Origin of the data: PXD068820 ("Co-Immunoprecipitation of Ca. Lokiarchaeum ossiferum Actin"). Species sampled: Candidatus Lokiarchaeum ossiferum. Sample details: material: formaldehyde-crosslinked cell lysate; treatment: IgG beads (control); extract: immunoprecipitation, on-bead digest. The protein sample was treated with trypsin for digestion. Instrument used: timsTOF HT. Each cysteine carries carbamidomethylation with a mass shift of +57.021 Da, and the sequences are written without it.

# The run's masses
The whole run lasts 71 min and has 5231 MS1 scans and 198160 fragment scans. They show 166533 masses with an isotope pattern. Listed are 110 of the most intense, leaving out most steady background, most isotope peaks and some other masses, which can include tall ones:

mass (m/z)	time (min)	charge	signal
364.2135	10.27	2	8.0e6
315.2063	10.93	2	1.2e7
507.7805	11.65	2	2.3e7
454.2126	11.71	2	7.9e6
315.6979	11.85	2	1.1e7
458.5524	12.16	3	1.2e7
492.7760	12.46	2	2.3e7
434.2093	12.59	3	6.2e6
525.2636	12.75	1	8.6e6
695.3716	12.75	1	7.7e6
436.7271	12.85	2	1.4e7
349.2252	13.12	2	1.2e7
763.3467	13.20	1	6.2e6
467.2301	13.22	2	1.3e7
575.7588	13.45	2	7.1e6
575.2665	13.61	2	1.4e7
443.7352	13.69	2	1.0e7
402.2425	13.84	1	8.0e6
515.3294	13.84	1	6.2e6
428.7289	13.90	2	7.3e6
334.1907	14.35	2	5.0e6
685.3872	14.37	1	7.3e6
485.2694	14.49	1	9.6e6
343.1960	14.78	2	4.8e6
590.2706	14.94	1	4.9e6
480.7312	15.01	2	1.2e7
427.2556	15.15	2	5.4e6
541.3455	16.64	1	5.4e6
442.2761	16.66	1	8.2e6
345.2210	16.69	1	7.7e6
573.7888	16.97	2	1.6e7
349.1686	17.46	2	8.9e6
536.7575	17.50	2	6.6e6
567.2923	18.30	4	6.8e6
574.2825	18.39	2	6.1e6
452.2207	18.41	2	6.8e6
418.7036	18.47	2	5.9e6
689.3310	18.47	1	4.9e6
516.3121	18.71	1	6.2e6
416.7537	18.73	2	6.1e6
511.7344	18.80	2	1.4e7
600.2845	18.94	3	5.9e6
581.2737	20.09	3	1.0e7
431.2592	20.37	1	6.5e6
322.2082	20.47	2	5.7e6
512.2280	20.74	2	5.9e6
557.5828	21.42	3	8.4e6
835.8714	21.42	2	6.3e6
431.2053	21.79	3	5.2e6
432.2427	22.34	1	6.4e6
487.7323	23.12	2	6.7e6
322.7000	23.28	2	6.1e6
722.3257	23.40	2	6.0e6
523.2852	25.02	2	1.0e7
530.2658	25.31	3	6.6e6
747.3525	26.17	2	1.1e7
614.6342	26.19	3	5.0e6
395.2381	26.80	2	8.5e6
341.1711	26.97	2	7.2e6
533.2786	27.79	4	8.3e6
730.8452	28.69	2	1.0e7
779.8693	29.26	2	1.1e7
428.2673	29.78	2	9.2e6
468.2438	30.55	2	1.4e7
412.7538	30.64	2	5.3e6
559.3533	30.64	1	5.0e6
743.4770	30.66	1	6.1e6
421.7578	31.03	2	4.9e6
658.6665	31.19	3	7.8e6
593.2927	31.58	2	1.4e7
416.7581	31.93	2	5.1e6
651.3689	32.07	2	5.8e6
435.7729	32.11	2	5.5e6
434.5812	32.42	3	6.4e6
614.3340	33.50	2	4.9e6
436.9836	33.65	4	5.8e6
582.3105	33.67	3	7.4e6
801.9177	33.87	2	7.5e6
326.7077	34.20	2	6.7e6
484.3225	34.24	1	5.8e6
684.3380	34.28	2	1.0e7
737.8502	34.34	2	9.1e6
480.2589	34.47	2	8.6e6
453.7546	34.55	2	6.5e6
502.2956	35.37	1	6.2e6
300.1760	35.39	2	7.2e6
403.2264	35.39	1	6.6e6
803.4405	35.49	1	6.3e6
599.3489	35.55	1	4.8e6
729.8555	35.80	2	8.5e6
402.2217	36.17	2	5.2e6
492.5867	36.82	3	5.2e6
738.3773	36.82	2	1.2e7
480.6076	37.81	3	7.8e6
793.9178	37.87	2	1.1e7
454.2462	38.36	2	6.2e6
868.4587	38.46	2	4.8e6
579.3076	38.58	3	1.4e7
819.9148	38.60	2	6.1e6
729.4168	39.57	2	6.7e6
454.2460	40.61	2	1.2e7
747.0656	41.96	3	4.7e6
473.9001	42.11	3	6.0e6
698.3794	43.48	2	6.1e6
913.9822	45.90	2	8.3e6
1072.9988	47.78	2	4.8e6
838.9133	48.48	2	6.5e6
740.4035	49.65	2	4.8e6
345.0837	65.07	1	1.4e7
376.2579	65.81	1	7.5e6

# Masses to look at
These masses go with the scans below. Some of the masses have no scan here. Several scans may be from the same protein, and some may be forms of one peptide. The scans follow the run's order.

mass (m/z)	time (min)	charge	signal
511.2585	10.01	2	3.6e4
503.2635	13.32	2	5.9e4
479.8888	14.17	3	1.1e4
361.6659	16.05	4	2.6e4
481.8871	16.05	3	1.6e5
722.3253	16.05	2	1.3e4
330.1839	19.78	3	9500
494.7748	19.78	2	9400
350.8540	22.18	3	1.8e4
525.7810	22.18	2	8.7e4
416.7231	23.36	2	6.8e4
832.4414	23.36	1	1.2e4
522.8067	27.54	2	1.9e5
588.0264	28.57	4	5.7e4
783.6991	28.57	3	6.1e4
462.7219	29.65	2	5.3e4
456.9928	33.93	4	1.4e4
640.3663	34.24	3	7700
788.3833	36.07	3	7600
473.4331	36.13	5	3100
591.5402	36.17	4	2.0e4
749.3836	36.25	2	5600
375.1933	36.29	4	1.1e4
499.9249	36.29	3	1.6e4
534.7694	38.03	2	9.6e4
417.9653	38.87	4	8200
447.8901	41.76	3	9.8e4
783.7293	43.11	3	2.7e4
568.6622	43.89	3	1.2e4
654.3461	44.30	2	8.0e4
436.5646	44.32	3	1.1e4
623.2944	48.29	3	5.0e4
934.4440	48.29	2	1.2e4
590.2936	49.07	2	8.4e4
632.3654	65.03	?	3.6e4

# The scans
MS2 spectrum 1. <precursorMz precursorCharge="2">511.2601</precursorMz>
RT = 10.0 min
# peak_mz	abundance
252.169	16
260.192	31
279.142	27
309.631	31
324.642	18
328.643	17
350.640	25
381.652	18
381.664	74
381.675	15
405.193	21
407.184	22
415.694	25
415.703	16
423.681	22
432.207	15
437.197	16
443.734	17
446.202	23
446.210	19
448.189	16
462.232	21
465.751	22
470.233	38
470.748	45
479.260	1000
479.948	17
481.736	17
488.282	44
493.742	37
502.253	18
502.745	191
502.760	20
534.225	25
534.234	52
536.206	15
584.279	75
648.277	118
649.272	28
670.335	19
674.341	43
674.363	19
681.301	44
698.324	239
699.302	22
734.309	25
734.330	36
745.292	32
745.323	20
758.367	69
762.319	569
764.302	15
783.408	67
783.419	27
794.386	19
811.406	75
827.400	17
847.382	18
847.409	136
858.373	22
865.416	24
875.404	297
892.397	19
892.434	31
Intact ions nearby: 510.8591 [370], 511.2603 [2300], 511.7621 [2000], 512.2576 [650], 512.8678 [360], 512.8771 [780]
Candidate sequences:
- RTM(ox)ENNLK - 99%
From: Dihydromethanophenazine:CoB--CoM heterodisulfide reductase subunit D (NEF87_004857, A0ABY6HYH4)
Annotated peaks:
prec-CH4SO++ 479.260
b6 762.319
b7 875.404
b6-CH4SO 698.324
prec-NH3++ 502.745
a7 847.409
b5 648.277
b7-CH4SO 811.406
b5-CH4SO 584.279
b6++ 381.664
b4 534.234
y4 488.282
b4-CH4SO 470.233
a6 734.330
b6-NH3 745.292
y7 865.416
b7-NH3 858.373
b3 405.193
prec-H2O++ 502.253
b5++ 324.642

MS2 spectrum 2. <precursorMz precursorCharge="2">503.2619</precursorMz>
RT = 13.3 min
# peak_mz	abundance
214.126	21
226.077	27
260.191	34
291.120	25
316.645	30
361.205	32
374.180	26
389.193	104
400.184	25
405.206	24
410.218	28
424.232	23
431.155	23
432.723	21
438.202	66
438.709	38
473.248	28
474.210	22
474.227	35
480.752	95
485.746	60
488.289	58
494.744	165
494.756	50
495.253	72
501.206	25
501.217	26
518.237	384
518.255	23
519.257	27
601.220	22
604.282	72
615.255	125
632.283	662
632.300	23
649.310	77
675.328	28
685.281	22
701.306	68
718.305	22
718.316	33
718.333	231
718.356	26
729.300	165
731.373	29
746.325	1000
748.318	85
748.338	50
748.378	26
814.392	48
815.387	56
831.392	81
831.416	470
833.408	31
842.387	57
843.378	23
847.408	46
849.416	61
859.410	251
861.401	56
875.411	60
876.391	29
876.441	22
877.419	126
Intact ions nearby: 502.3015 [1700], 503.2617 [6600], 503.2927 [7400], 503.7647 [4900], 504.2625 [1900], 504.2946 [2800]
Relative to scan 1, this peptide measures about 16.00 Da lighter. Shifted by that mass, divided by the ion's charge: scan 1's b3 to 389.193, b4 to 518.237, b5 to 632.283, b5++ to 316.645, b6 to 746.325.
Candidate sequences:
- RTMENNLK - 99%
From: Dihydromethanophenazine:CoB--CoM heterodisulfide reductase subunit D (NEF87_004857, A0ABY6HYH4)
Annotated peaks:
b6 746.325
b5 632.283
a7 831.416
b4 518.237
b7 859.410
a6 718.333
prec-NH3++ 494.744
b6-NH3 729.300
b5-NH3 615.255
b3 389.193
y7 849.416
b7-NH3 842.387
a3 361.205
b5++ 316.645
b4-NH3 501.217

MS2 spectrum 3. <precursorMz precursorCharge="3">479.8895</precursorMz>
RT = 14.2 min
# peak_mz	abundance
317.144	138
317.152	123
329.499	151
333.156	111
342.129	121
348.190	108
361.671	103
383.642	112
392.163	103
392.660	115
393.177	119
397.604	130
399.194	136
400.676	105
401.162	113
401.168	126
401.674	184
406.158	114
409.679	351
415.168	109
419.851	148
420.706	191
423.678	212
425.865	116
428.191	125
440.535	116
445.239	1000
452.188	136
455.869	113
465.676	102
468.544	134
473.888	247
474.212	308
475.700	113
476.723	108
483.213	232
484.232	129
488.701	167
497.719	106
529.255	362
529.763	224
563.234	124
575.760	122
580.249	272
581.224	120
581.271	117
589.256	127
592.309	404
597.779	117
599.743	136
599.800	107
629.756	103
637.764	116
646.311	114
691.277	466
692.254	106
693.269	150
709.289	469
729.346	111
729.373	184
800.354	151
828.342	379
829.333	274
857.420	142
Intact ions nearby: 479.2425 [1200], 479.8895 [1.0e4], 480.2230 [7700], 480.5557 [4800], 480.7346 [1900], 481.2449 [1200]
Candidate sequences:
- ENHAEQHFPSNK - 99%
From: Dihydromethanophenazine:CoB--CoM heterodisulfide reductase subunit D (NEF87_004857, A0ABY6HYH4)
Annotated peaks:
y4 445.239
b6 709.289
b6-H2O 691.277
y5 592.309
b7-H2O 828.342
y9++ 529.255
prec-NH3+++ 474.212
b7-NH3 829.333
b10-H2O++ 580.249
prec-H2O+++ 473.888
b7++ 423.678
y7-NH3++ 420.706
y6 729.373
b8-NH3++ 488.701
y7 857.420
b4 452.188
b10++ 589.256
b5 581.224
y10++ 597.779
b11-NH3++ 637.764
b7-NH3++ 415.168
y3 348.190
b6-NH3 692.254

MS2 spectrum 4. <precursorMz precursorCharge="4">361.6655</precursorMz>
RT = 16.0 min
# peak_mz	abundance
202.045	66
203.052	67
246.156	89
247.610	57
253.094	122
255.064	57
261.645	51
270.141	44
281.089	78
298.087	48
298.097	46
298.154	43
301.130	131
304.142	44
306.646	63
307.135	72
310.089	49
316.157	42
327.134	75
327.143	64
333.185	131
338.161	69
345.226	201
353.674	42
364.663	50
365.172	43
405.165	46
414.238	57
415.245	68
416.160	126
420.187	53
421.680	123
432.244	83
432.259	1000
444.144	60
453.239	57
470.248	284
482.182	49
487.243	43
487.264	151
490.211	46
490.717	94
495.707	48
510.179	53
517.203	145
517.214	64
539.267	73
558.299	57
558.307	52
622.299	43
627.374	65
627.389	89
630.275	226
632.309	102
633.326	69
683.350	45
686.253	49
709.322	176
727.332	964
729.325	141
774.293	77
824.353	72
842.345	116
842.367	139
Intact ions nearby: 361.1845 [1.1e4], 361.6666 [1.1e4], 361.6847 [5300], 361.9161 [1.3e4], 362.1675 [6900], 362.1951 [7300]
Candidate sequences:
- TVTYHDPCHTGR - 99%
From: Dihydromethanophenazine:CoB--CoM heterodisulfide reductase subunit D (NEF87_004857, A0ABY6HYH4)
Annotated peaks:
y6 727.332
y4 470.248
y5 630.275
y6-H2O 709.322
int(TYHD) 517.203
y7 842.367
y3 333.185
y7++ 421.680
y5-NH3++ 307.135
y7-H2O 824.353
y8+++ 327.143
int(HDPC) 510.179
y8++ 490.211
y3-NH3 316.157

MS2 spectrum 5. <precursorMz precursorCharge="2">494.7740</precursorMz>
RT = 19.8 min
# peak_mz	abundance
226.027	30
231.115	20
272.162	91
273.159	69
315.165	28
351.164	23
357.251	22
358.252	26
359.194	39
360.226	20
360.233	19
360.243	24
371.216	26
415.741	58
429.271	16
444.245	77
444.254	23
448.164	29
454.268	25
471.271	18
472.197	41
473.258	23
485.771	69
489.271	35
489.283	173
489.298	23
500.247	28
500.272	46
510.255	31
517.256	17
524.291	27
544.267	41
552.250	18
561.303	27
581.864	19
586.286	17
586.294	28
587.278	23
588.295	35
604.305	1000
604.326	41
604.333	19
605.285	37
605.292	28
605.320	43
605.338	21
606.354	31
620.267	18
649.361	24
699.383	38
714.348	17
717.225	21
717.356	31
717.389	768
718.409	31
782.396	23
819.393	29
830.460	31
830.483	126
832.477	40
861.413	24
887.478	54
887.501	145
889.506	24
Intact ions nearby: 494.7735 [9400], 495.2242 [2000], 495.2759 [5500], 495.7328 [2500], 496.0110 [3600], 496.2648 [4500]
Candidate sequences:
- TGLIDEGKR - 99%
From: Dihydromethanophenazine:CoB--CoM heterodisulfide reductase subunit D (NEF87_004857, A0ABY6HYH4)
Annotated peaks:
y5 604.305
y6 717.389
y4 489.283
y8 887.501
y7 830.483
b3 272.162
prec-H2O++ 485.771
y7++ 415.741
b5 500.272
y6++ 359.194
y6-H2O 699.383
int(EGK) 315.165
y5-H2O 586.294
y5-NH3 587.278
y8++ 444.254
y3 360.233
y4-H2O 471.271

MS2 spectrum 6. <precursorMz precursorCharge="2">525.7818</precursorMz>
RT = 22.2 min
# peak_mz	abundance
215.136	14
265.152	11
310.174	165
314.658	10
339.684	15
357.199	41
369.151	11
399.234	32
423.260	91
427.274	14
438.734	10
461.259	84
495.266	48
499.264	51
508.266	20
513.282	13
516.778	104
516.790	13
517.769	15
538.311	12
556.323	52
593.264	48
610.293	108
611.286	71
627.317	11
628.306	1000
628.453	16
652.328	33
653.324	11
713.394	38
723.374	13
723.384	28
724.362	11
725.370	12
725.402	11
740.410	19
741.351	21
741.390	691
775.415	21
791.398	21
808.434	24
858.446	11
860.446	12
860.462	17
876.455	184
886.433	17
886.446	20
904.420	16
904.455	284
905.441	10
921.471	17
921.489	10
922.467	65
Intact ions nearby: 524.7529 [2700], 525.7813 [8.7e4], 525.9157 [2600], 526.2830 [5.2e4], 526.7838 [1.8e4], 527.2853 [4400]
Candidate sequences:
- ELRNDIYK - 99%
From: Dihydromethanophenazine:CoB--CoM heterodisulfide reductase subunit D (NEF87_004857, A0ABY6HYH4)
Annotated peaks:
b5 628.306
b6 741.390
b7 904.455
a7 876.455
y2 310.174
b5-H2O 610.293
prec-H2O++ 516.778
y3 423.260
y7++ 461.259
b5-NH3 611.286
int(LRND) 499.264
b4-H2O 495.266
a6 713.394
y5 652.328
b3 399.234
y6 808.434
y6-NH3 791.398
b7-H2O 886.446
a2 215.136
b4 513.282
b6-H2O 723.374
b6-NH3 724.362
b5++ 314.658

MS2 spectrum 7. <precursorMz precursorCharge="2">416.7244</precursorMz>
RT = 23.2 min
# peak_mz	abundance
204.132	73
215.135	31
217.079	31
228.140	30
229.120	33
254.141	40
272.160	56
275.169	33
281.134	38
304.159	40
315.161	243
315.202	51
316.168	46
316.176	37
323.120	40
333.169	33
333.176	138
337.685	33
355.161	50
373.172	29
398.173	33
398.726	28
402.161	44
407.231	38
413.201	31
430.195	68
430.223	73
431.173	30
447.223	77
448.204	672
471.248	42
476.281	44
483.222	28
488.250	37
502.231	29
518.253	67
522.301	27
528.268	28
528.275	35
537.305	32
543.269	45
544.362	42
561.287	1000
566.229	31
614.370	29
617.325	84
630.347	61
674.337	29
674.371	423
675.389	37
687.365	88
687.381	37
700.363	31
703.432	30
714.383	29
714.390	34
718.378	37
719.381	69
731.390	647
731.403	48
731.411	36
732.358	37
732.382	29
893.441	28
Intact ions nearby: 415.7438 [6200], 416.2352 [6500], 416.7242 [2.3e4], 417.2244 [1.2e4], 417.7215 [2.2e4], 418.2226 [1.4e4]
Against scan 5, the neutral mass is about 156.10 Da lighter. Recurring here: that scan's b3. Shifted by that mass: that scan's y3 to 204.132 (y2 here), y4 to 333.176 (y3 here), y5 to 448.204 (y4 here), y6 to 561.287 (y5 here), y7 to 674.371 (y6 here).
Candidate sequences:
- TGLIDEGK - 99%
From: Dihydromethanophenazine:CoB--CoM heterodisulfide reductase subunit D (NEF87_004857, A0ABY6HYH4)
Annotated peaks:
y5 561.287
y4 448.204
y7 731.390
y6 674.371
y3-H2O 315.161
y3 333.176
y2 204.132
y4-H2O 430.195
b3 272.160
y6++ 337.685
int(ID) 229.120
y4-NH3 431.173

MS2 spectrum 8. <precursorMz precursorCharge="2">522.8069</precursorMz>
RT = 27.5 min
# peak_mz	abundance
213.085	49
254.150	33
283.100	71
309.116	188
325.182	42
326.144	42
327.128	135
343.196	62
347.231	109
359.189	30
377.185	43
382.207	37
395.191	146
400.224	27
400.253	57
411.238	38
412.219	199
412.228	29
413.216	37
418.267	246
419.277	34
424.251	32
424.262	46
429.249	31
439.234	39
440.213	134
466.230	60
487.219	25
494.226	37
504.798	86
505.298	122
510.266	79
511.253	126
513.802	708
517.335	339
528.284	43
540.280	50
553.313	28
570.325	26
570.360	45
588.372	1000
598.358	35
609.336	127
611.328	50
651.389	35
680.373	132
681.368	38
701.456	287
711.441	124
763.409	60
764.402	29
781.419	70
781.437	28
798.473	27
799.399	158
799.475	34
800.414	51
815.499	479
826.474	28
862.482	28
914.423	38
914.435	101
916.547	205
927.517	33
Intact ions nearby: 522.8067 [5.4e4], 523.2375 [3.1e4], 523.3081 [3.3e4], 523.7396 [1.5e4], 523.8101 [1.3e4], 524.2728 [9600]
Candidate sequences:
- QTNIAVATVK - 99%
From: Dihydromethanophenazine:CoB--CoM heterodisulfide reductase subunit D (NEF87_004857, A0ABY6HYH4)
Annotated peaks:
y6 588.372
prec-H2O++ 513.802
y8 815.499
y5 517.335
y7 701.456
y4 418.267
y9 916.547
b3-NH3 327.128
b4-NH3 440.213
b7-H2O 680.373
b6-H2O 609.336
b5-NH3 511.253
y3 347.231
b5-H2O 510.266
b8-H2O 781.419
int(AVAT) 343.196
y4-H2O 400.253
b2-NH3 213.085
y6-H2O 570.360
b5 528.284
b3-H2O 326.144
b4-H2O 439.234
y8-NH3 798.473

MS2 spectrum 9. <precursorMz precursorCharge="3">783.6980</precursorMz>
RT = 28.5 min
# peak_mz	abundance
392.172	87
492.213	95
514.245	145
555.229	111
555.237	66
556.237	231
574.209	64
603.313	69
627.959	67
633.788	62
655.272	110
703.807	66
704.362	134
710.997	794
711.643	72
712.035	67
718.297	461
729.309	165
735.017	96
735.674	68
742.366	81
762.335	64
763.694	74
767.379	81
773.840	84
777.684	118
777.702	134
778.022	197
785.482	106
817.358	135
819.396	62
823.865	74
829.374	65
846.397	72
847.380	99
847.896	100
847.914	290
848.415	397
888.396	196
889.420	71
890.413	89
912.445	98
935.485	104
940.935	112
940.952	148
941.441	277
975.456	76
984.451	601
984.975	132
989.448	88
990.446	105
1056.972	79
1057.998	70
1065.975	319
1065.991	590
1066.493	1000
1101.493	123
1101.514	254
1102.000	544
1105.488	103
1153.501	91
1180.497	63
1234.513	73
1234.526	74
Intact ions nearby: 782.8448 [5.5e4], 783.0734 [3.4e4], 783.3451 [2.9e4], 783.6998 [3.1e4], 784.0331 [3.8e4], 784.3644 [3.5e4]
Candidate sequences:
- FAYSGEPDREGIGEHTGVQGDK - 90%
From: Dihydromethanophenazine:CoB--CoM heterodisulfide reductase subunit D (NEF87_004857, A0ABY6HYH4)
Annotated peaks:
y20++ 13C 1066.493
y20+++ 710.997
y19++ 984.451
y20++ 1065.991
b21++ 1102.000
y16++ 13C 848.415
y16++ 847.914
y21++ 1101.514
prec-NH3+++ 778.022
y10++ 514.245
y7 704.362
prec-H2O+++ 777.684
y18++ 940.935
b6 655.272
y17++ 912.445
y20-H2O++ 1056.972
y19-H2O++ 975.456
y6 603.313

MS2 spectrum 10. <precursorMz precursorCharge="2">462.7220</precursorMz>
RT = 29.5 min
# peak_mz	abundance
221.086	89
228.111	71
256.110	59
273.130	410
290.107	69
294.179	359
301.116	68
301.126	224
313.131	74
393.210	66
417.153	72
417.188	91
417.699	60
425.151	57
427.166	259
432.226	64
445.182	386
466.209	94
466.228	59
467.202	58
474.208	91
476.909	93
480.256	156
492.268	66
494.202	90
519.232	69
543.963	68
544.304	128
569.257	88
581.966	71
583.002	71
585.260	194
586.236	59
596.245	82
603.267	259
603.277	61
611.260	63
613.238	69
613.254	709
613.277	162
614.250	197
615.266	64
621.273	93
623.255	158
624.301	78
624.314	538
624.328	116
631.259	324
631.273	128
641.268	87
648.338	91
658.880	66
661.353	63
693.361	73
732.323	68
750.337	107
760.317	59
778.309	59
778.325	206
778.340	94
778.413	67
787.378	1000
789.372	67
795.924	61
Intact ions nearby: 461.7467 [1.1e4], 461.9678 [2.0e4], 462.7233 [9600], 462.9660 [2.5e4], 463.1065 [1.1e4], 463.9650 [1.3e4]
Candidate sequences:
- HYGSWFK - 95%
From: Dihydromethanophenazine:CoB--CoM heterodisulfide reductase subunit D (NEF87_004857, A0ABY6HYH4)
Annotated peaks:
y6 787.378
b5-H2O 613.254
y5 624.314
a2 273.130
b4 445.182
y2 294.179
b5 631.259
b4-H2O 427.166
a5 603.267
b2 301.126
b6 778.325
y3 480.256
a4 417.188
int(YGSW) 494.202
b6-H2O 760.317

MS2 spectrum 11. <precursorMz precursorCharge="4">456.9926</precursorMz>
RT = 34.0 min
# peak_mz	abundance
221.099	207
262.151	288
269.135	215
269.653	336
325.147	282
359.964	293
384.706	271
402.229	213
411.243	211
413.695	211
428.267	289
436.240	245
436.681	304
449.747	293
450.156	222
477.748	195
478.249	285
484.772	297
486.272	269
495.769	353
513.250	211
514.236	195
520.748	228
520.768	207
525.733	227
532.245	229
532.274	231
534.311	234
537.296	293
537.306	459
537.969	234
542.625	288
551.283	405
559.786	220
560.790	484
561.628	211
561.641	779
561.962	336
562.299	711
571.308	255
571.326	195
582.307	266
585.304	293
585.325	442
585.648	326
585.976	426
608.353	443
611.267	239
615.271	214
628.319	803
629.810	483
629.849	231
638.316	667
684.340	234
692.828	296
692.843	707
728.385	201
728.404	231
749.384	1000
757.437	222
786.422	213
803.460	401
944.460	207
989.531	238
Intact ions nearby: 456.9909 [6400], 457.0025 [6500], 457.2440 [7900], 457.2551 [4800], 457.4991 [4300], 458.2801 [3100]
Candidate sequences:
- AAGKIEHEWFEVPRR - 99%
From: Dihydromethanophenazine:CoB--CoM heterodisulfide reductase subunit D (NEF87_004857, A0ABY6HYH4)
Annotated peaks:
y11++ 749.384
y9++ 628.319
y10++ 692.843
y8-NH3++ 551.283
y6 803.460
y13+++ 13C 561.962
y14+++ 585.304
y3 428.267
y12+++ 542.625
y7-H2O++ 486.272
y7 989.531
y10-NH3++ 684.340
y8++ 559.786
y6++ 402.229
y6-NH3 786.422
y3-NH3 411.243
y13+++ 561.628

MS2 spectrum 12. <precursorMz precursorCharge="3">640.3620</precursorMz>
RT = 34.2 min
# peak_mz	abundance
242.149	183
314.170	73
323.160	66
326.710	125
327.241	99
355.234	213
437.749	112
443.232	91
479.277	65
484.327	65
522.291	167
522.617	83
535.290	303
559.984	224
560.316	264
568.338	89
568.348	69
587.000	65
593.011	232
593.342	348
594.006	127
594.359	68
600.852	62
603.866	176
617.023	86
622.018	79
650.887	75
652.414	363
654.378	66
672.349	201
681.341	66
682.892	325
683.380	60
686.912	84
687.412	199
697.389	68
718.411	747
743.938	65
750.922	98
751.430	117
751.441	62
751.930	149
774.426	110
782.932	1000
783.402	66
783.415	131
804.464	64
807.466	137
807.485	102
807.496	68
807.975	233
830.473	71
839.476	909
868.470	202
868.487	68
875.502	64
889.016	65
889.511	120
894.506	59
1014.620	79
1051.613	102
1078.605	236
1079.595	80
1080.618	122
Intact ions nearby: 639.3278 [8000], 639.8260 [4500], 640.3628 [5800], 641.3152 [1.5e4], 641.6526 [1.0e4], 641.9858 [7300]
Candidate sequences:
- AAVIEAGTKPLPVHGIM(ox)AK - 99%
From: Dihydromethanophenazine:CoB--CoM heterodisulfide reductase subunit D (NEF87_004857, A0ABY6HYH4)
Annotated peaks:
y15++ 782.932
y16++ 839.476
y14++ 718.411
y13++ 682.892
y5 535.290
y16+++ 13C 560.316
y10 1078.605
y16+++ 559.984
b4 355.234
y8 868.470
y6 672.349
b3 242.149
y17++ 13C 889.511
y15-NH3++ 774.426
b11 1051.613
a4 327.241
y13-CH4SO++ 650.887
int(IEA) 314.170
y16-H2O++ 830.473
y12++ 654.378
y17++ 889.016

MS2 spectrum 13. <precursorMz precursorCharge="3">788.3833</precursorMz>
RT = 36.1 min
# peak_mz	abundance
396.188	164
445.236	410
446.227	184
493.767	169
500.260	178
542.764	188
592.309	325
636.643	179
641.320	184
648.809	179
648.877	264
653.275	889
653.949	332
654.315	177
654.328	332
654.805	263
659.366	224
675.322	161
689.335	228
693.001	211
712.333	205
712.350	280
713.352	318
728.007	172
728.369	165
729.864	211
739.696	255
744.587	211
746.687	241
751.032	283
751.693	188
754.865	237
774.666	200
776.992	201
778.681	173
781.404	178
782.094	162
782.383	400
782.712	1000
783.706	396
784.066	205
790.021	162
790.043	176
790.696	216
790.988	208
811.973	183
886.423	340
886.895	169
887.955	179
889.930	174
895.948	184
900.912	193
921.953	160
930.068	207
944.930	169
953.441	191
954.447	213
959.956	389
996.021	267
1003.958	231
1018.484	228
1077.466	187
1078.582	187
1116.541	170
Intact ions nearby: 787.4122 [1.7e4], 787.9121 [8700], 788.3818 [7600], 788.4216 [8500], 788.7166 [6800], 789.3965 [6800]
Relative to scan 3, the neutral mass is about 925.48 Da heavier. The peaks in common include scan 3's y4 and y5. Moved by the same mass, divided by the ion's charge: that scan's b7++ to 886.423 (b15++ here).
Candidate sequences:
- IDVEEALRENHAEQHFPSNK - 90%
From: Dihydromethanophenazine:CoB--CoM heterodisulfide reductase subunit D (NEF87_004857, A0ABY6HYH4)
Annotated peaks:
prec-NH3+++ 782.712
y4 445.236
prec-H2O+++ 782.383
b16++ 959.956
b15++ 886.423
y5 592.309
y18+++ 712.350
y11++ 654.805
b12++ 689.335
y17++ 1018.484

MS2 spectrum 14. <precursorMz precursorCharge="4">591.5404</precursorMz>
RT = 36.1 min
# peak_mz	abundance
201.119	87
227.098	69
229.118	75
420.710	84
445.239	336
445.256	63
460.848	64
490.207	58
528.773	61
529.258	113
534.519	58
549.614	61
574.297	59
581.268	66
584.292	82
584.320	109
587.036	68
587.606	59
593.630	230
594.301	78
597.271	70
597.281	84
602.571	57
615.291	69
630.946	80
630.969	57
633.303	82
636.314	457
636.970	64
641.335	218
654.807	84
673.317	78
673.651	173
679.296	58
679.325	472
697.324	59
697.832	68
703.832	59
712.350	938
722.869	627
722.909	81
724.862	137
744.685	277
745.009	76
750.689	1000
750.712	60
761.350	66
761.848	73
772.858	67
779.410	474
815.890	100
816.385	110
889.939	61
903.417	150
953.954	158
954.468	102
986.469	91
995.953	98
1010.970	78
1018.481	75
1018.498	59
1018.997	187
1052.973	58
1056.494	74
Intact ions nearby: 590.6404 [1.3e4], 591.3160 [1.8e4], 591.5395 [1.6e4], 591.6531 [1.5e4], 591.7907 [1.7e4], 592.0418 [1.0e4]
The same neutral mass as scan 13, at another charge and at about the same time. Shared peaks include scan 13's y4, y11++, y17++ and y18+++.
Candidate sequences:
- IDVEEALRENHAEQHFPSNK - 90%
From: Dihydromethanophenazine:CoB--CoM heterodisulfide reductase subunit D (NEF87_004857, A0ABY6HYH4)
Annotated peaks:
y19+++ 750.689
y18+++ 712.350
y17+++ 679.325
y16+++ 636.314
y4 445.239
y16++ 953.954
y9++ 529.258
y8 986.469
y11++ 654.807
y17++ 1018.481
b2 229.118
prec-H2O++++ 587.036
y5-H2O 574.297

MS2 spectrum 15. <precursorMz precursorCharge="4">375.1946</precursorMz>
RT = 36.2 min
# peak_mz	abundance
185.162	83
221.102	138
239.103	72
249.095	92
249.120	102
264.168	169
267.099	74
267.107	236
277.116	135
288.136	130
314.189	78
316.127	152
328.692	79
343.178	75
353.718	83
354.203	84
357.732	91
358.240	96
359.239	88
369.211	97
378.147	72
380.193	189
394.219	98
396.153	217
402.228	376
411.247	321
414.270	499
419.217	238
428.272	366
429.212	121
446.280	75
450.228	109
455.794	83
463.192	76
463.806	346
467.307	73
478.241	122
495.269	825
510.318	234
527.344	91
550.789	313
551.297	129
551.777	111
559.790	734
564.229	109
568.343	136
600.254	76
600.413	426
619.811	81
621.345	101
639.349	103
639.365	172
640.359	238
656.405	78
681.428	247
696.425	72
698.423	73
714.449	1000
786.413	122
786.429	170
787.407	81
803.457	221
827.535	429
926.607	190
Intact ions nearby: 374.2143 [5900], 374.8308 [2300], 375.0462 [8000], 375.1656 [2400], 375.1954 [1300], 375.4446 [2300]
Relative to scan 11, this peptide measures about 327.19 Da lighter. The peaks in common include scan 11's y3, y6, y6++ and y8++.
Candidate sequences:
- IEHEWFEVPRR - 99%
From: Dihydromethanophenazine:CoB--CoM heterodisulfide reductase subunit D (NEF87_004857, A0ABY6HYH4)
Annotated peaks:
y7++ 495.269
y8++ 559.790
y6++ 402.228
y3 428.272
y3-NH3 411.247
y8-H2O++ 550.789
y9+++ 419.217
y4-NH3 510.318
y6 803.457
int(EHE) 396.153
b3 380.193
y6-NH3 786.429
y5-NH3 639.349
y4 527.344
y9-NH3++ 619.811
y5++ 328.692
y2-NH3 314.189
int(HEWF) 600.254

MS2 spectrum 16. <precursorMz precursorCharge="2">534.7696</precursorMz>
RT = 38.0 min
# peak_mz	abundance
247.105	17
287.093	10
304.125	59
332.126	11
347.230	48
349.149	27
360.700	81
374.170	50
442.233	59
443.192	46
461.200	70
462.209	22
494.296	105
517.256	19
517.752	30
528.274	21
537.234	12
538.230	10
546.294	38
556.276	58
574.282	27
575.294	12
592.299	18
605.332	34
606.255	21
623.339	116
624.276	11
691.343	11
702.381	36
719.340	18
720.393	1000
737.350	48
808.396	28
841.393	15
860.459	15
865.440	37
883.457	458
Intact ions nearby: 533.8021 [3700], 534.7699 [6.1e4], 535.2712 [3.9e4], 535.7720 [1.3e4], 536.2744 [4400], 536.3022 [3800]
Candidate sequences:
- GQYPEFSIK - 99%
From: Dihydromethanophenazine:CoB--CoM heterodisulfide reductase subunit D (NEF87_004857, A0ABY6HYH4)
Annotated peaks:
y6 720.393
y7 883.457
y5 623.339
y4 494.296
y6++ 360.700
int(PEFS) 461.200
y7++ 442.233
int(PEF) 374.170
y3 347.230
y7-H2O 865.440
y6-H2O 702.381
y5-H2O 605.332
b3 349.149
int(YPEF) 537.234
b3-NH3 332.126

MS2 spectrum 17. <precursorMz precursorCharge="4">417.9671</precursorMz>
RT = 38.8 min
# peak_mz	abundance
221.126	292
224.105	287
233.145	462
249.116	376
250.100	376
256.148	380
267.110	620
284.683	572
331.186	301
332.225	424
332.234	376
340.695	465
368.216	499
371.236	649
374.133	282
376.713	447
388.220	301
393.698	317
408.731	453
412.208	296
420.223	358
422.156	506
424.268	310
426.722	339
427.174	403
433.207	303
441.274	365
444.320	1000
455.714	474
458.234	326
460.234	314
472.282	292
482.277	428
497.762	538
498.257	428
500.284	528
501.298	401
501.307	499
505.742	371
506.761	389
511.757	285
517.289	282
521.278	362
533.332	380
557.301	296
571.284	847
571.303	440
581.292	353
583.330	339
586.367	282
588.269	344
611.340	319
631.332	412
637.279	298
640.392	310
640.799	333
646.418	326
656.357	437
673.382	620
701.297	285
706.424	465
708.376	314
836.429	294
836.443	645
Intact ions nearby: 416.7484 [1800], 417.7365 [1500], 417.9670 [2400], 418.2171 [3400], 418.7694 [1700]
Candidate sequences:
- AAGKIEHEWFEVPR - 90%
From: Dihydromethanophenazine:CoB--CoM heterodisulfide reductase subunit D (NEF87_004857, A0ABY6HYH4)
Annotated peaks:
y3 371.236
y4 500.284
y4-H2O 482.277
b5 441.274
b11-H2O++ 640.799
b8 836.429
b9++ 511.757

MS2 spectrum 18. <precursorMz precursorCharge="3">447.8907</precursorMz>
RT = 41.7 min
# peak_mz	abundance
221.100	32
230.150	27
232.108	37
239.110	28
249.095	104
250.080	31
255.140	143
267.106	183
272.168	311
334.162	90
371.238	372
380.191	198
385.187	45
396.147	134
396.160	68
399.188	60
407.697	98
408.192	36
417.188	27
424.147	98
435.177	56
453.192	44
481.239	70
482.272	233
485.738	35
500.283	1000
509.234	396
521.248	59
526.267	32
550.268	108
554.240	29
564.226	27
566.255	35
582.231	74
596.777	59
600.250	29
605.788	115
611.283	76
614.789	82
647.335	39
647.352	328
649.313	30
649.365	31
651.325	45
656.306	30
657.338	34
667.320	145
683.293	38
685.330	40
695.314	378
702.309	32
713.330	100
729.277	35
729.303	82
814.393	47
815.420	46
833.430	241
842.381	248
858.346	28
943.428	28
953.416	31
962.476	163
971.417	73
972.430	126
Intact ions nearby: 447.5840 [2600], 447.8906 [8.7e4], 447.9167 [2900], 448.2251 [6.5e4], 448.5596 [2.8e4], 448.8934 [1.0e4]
Relative to scan 15, this peptide measures about 156.10 Da lighter. The peaks in common include scan 15's b3. Moved by the same mass: scan 15's y3 to 272.168 (y2 here), y4 to 371.238 (y3 here), y6 to 647.352 (y5 here).
Candidate sequences:
- IEHEWFEVPR - 99%
From: Dihydromethanophenazine:CoB--CoM heterodisulfide reductase subunit D (NEF87_004857, A0ABY6HYH4)
Annotated peaks:
y4 500.283
b4 509.234
b5 695.314
y3 371.238
y5 647.352
y2 272.168
b6 842.381
y6 833.430
y4-H2O 482.272
b3 380.191
int(EH) 267.106
y7 962.476
a5 667.320
y9-H2O++ 605.788
y8++ 550.268
y9++ 614.789
int(EHEW) 582.231
b7 971.417
a4 481.239
y6-H2O 815.420
b7-H2O 953.416
a7 943.428

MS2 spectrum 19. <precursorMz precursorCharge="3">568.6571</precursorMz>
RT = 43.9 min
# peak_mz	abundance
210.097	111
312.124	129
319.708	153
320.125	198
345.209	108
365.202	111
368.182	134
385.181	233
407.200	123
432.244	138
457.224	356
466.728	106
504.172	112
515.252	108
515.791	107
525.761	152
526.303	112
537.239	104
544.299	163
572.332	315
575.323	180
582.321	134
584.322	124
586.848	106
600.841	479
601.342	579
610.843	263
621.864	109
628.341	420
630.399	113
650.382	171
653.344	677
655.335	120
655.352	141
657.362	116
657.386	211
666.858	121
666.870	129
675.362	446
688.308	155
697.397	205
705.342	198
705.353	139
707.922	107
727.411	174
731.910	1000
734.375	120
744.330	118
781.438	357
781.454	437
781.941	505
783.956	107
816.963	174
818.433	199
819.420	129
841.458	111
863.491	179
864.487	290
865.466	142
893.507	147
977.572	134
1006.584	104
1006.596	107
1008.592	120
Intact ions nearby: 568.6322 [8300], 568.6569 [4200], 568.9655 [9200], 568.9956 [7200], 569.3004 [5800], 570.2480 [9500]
Relative to scan 12, the neutral mass is about 215.11 Da lighter. Moved by the same mass, divided by the ion's charge: that scan's y6 to 457.224 (y4 here), y8 to 653.344 (y6 here), y10 to 863.491 (y8 here), y13++ to 575.323 (y11++ here), y14++ to 610.843 (y12++ here).
Candidate sequences:
- AAVIEAGTKPLPVHGIM - 99%
From: Dihydromethanophenazine:CoB--CoM heterodisulfide reductase subunit D (NEF87_004857, A0ABY6HYH4)
Annotated peaks:
y14++ 731.910
y6 653.344
int(PLPVHG) 601.342
y15++ 13C 781.941
y13++ 675.362
y15++ 781.438
y4 457.224
y12++ 610.843
y11++ 575.323
y8 863.491
y16++ 816.963
y8++ 432.244
y13-NH3++ 666.858
b11++ 526.303

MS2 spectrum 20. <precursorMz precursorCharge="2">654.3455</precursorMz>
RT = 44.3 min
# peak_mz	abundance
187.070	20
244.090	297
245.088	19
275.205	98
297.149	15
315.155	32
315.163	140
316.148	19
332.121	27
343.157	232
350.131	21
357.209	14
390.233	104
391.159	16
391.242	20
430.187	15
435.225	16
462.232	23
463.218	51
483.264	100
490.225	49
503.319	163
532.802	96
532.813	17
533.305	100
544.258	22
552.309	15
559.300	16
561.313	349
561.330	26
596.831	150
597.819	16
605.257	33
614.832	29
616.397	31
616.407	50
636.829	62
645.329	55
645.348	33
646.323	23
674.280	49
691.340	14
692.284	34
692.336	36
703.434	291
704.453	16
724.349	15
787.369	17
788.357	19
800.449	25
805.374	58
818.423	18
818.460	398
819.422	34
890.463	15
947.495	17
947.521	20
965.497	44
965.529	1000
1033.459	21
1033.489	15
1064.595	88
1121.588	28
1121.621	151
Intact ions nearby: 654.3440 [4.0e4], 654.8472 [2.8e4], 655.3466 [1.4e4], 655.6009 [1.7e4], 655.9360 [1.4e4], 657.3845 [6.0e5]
Candidate sequences:
- DAGVFDSIIDKK - 99%
From: Dihydromethanophenazine:CoB--CoM heterodisulfide reductase subunit D (NEF87_004857, A0ABY6HYH4)
Annotated peaks:
y8 965.529
y7 818.460
y10++ 561.313
b3 244.090
y6 703.434
b4 343.157
y4 503.319
y10 1121.621
y11++ 596.831
a4 315.163
y3 390.233
y9++ 13C 533.305
y8++ 483.264
y2 275.205
y9++ 532.802
y9 1064.595
b8 805.374
int(FDSI) 463.218
y5 616.407
b5 490.225
b7-H2O 674.280
b7 692.284
b6 605.257
prec-H2O++ 645.348
int(FDS-H2O) 332.121
y7-H2O 800.449
a5 462.232
int(FDS) 350.131
b2 187.070
y8-H2O 947.521
int(DSI) 316.148
b8-H2O 787.369
y10-H2O++ 552.309
b10 1033.489

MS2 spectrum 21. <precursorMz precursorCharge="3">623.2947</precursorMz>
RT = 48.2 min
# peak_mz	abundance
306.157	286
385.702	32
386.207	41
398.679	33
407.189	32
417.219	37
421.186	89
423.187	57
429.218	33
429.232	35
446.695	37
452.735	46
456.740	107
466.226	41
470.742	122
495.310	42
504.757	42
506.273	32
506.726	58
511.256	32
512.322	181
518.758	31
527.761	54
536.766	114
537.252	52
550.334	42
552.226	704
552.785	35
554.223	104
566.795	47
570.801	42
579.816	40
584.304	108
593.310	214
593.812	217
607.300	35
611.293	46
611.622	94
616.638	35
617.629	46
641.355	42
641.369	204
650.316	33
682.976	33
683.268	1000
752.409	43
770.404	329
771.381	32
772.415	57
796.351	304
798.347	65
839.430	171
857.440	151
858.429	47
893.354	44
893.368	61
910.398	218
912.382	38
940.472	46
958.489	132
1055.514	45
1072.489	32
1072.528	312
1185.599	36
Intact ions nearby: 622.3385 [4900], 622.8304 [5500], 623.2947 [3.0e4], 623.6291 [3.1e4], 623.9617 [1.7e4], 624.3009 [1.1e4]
Candidate sequences:
- ERLIEESTNLMMDMR - 99%
From: Dihydromethanophenazine:CoB--CoM heterodisulfide reductase subunit D (NEF87_004857, A0ABY6HYH4)
Annotated peaks:
y5 683.268
y4 552.226
b6 770.404
b9 1072.528
y6 796.351
y2 306.157
y7 910.398
b10++ 13C 593.812
b10++ 593.310
b4 512.322
b7-H2O 839.430
b7 857.440
b8 958.489
b8-H2O++ 470.742
b9++ 536.766
b10-H2O++ 584.304
y3 421.186
y7-NH3 893.368
b9-H2O++ 527.761
prec-NH3+++ 617.629
b8-H2O 940.472
b9-NH3 1055.514
b5 641.355
y7-H2O++ 446.695
b10 1185.599
y6++ 398.679
b11-NH3++ 650.316
b7++ 429.218
b6++ 385.702

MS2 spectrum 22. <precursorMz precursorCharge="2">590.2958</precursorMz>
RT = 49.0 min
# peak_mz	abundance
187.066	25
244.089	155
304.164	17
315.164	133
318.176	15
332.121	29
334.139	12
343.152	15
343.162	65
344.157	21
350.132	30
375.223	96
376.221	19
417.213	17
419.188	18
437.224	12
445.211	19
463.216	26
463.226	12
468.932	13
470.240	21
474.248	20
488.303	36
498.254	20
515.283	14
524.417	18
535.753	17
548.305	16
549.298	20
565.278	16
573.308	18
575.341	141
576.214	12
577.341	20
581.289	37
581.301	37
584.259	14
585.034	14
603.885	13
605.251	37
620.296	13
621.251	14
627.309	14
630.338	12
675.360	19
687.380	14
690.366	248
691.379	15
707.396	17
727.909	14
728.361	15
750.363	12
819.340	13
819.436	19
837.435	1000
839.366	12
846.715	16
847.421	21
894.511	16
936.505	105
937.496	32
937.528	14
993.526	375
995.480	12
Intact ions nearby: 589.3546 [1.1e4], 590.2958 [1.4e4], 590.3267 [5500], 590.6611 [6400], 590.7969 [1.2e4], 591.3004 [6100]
Compared with scan 20, this peptide measures about 128.10 Da lighter. Shared peaks include that scan's b3, b4 and b6. Moved by the same mass: that scan's y4 to 375.223 (y3 here), y5 to 488.303 (y4 here), y6 to 575.341 (y5 here), y7 to 690.366 (y6 here), y8 to 837.435 (y7 here).
Candidate sequences:
- DAGVFDSIIDK - 99%
From: Dihydromethanophenazine:CoB--CoM heterodisulfide reductase subunit D (NEF87_004857, A0ABY6HYH4)
Annotated peaks:
y7 837.435
y9 993.526
y6 690.366
b3 244.089
y5 575.341
a4 315.164
y8 936.505
y3 375.223
b4 343.162
b6 605.251
prec-H2O++ 581.289
y4 488.303
int(FDS) 350.132
int(FDS-H2O) 332.121
int(FDSI) 463.216
y7-H2O 819.436
int(GVF) 304.164

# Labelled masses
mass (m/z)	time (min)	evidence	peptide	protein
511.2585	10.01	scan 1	RTM(ox)ENNLK	Dihydromethanophenazine:CoB--CoM heterodisulfide reductase subunit D (A0ABY6HYH4)
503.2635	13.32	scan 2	RTMENNLK	Dihydromethanophenazine:CoB--CoM heterodisulfide reductase subunit D (A0ABY6HYH4)
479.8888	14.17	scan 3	ENHAEQHFPSNK	Dihydromethanophenazine:CoB--CoM heterodisulfide reductase subunit D (A0ABY6HYH4)
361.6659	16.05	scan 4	TVTYHDPCHTGR	Dihydromethanophenazine:CoB--CoM heterodisulfide reductase subunit D (A0ABY6HYH4)
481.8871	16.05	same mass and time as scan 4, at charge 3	TVTYHDPCHTGR	Dihydromethanophenazine:CoB--CoM heterodisulfide reductase subunit D (A0ABY6HYH4)
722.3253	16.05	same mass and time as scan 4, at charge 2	TVTYHDPCHTGR	Dihydromethanophenazine:CoB--CoM heterodisulfide reductase subunit D (A0ABY6HYH4)
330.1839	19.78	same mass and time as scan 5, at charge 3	TGLIDEGKR	Dihydromethanophenazine:CoB--CoM heterodisulfide reductase subunit D (A0ABY6HYH4)
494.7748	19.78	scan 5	TGLIDEGKR	Dihydromethanophenazine:CoB--CoM heterodisulfide reductase subunit D (A0ABY6HYH4)
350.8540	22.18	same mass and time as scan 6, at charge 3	ELRNDIYK	Dihydromethanophenazine:CoB--CoM heterodisulfide reductase subunit D (A0ABY6HYH4)
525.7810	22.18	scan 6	ELRNDIYK	Dihydromethanophenazine:CoB--CoM heterodisulfide reductase subunit D (A0ABY6HYH4)
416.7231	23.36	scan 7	TGLIDEGK	Dihydromethanophenazine:CoB--CoM heterodisulfide reductase subunit D (A0ABY6HYH4)
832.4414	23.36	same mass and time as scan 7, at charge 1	TGLIDEGK	Dihydromethanophenazine:CoB--CoM heterodisulfide reductase subunit D (A0ABY6HYH4)
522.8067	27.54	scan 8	QTNIAVATVK	Dihydromethanophenazine:CoB--CoM heterodisulfide reductase subunit D (A0ABY6HYH4)
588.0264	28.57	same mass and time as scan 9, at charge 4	FAYSGEPDREGIGEHTGVQGDK	Dihydromethanophenazine:CoB--CoM heterodisulfide reductase subunit D (A0ABY6HYH4)
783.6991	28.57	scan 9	FAYSGEPDREGIGEHTGVQGDK	Dihydromethanophenazine:CoB--CoM heterodisulfide reductase subunit D (A0ABY6HYH4)
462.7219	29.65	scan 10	HYGSWFK	Dihydromethanophenazine:CoB--CoM heterodisulfide reductase subunit D (A0ABY6HYH4)
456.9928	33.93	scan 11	AAGKIEHEWFEVPRR	Dihydromethanophenazine:CoB--CoM heterodisulfide reductase subunit D (A0ABY6HYH4)
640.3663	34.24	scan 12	AAVIEAGTKPLPVHGIM(ox)AK	Dihydromethanophenazine:CoB--CoM heterodisulfide reductase subunit D (A0ABY6HYH4)
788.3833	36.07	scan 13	IDVEEALRENHAEQHFPSNK	Dihydromethanophenazine:CoB--CoM heterodisulfide reductase subunit D (A0ABY6HYH4)
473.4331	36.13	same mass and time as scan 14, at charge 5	IDVEEALRENHAEQHFPSNK	Dihydromethanophenazine:CoB--CoM heterodisulfide reductase subunit D (A0ABY6HYH4)
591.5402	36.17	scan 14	IDVEEALRENHAEQHFPSNK	Dihydromethanophenazine:CoB--CoM heterodisulfide reductase subunit D (A0ABY6HYH4)
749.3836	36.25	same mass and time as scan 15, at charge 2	IEHEWFEVPRR	Dihydromethanophenazine:CoB--CoM heterodisulfide reductase subunit D (A0ABY6HYH4)
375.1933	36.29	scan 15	IEHEWFEVPRR	Dihydromethanophenazine:CoB--CoM heterodisulfide reductase subunit D (A0ABY6HYH4)
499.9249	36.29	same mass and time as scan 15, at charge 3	IEHEWFEVPRR	Dihydromethanophenazine:CoB--CoM heterodisulfide reductase subunit D (A0ABY6HYH4)
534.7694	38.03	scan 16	GQYPEFSIK	Dihydromethanophenazine:CoB--CoM heterodisulfide reductase subunit D (A0ABY6HYH4)
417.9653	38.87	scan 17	AAGKIEHEWFEVPR	Dihydromethanophenazine:CoB--CoM heterodisulfide reductase subunit D (A0ABY6HYH4)
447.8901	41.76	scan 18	IEHEWFEVPR	Dihydromethanophenazine:CoB--CoM heterodisulfide reductase subunit D (A0ABY6HYH4)
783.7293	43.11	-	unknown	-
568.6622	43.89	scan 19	AAVIEAGTKPLPVHGIM	Dihydromethanophenazine:CoB--CoM heterodisulfide reductase subunit D (A0ABY6HYH4)
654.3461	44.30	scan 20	DAGVFDSIIDKK	Dihydromethanophenazine:CoB--CoM heterodisulfide reductase subunit D (A0ABY6HYH4)
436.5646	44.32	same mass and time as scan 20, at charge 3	DAGVFDSIIDKK	Dihydromethanophenazine:CoB--CoM heterodisulfide reductase subunit D (A0ABY6HYH4)
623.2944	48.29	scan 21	ERLIEESTNLMMDMR	Dihydromethanophenazine:CoB--CoM heterodisulfide reductase subunit D (A0ABY6HYH4)
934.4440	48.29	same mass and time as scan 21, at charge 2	ERLIEESTNLMMDMR	Dihydromethanophenazine:CoB--CoM heterodisulfide reductase subunit D (A0ABY6HYH4)
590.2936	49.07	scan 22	DAGVFDSIIDK	Dihydromethanophenazine:CoB--CoM heterodisulfide reductase subunit D (A0ABY6HYH4)
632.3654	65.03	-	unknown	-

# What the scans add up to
- Scans 1, 2, 3, 4, 5, 6, 7, 8, 9, 10, 11, 12, 13, 14, 15, 16, 17, 18, 19, 20, 21 and 22: 20 peptides of Dihydromethanophenazine:CoB--CoM heterodisulfide reductase subunit D (NEF87_004857, A0ABY6HYH4). These scans cover residues 6-13, 22-43, 122-140, 162-173, 188-197, 222-237, 300-348, 379-387 and 447-466 of its 469 residues.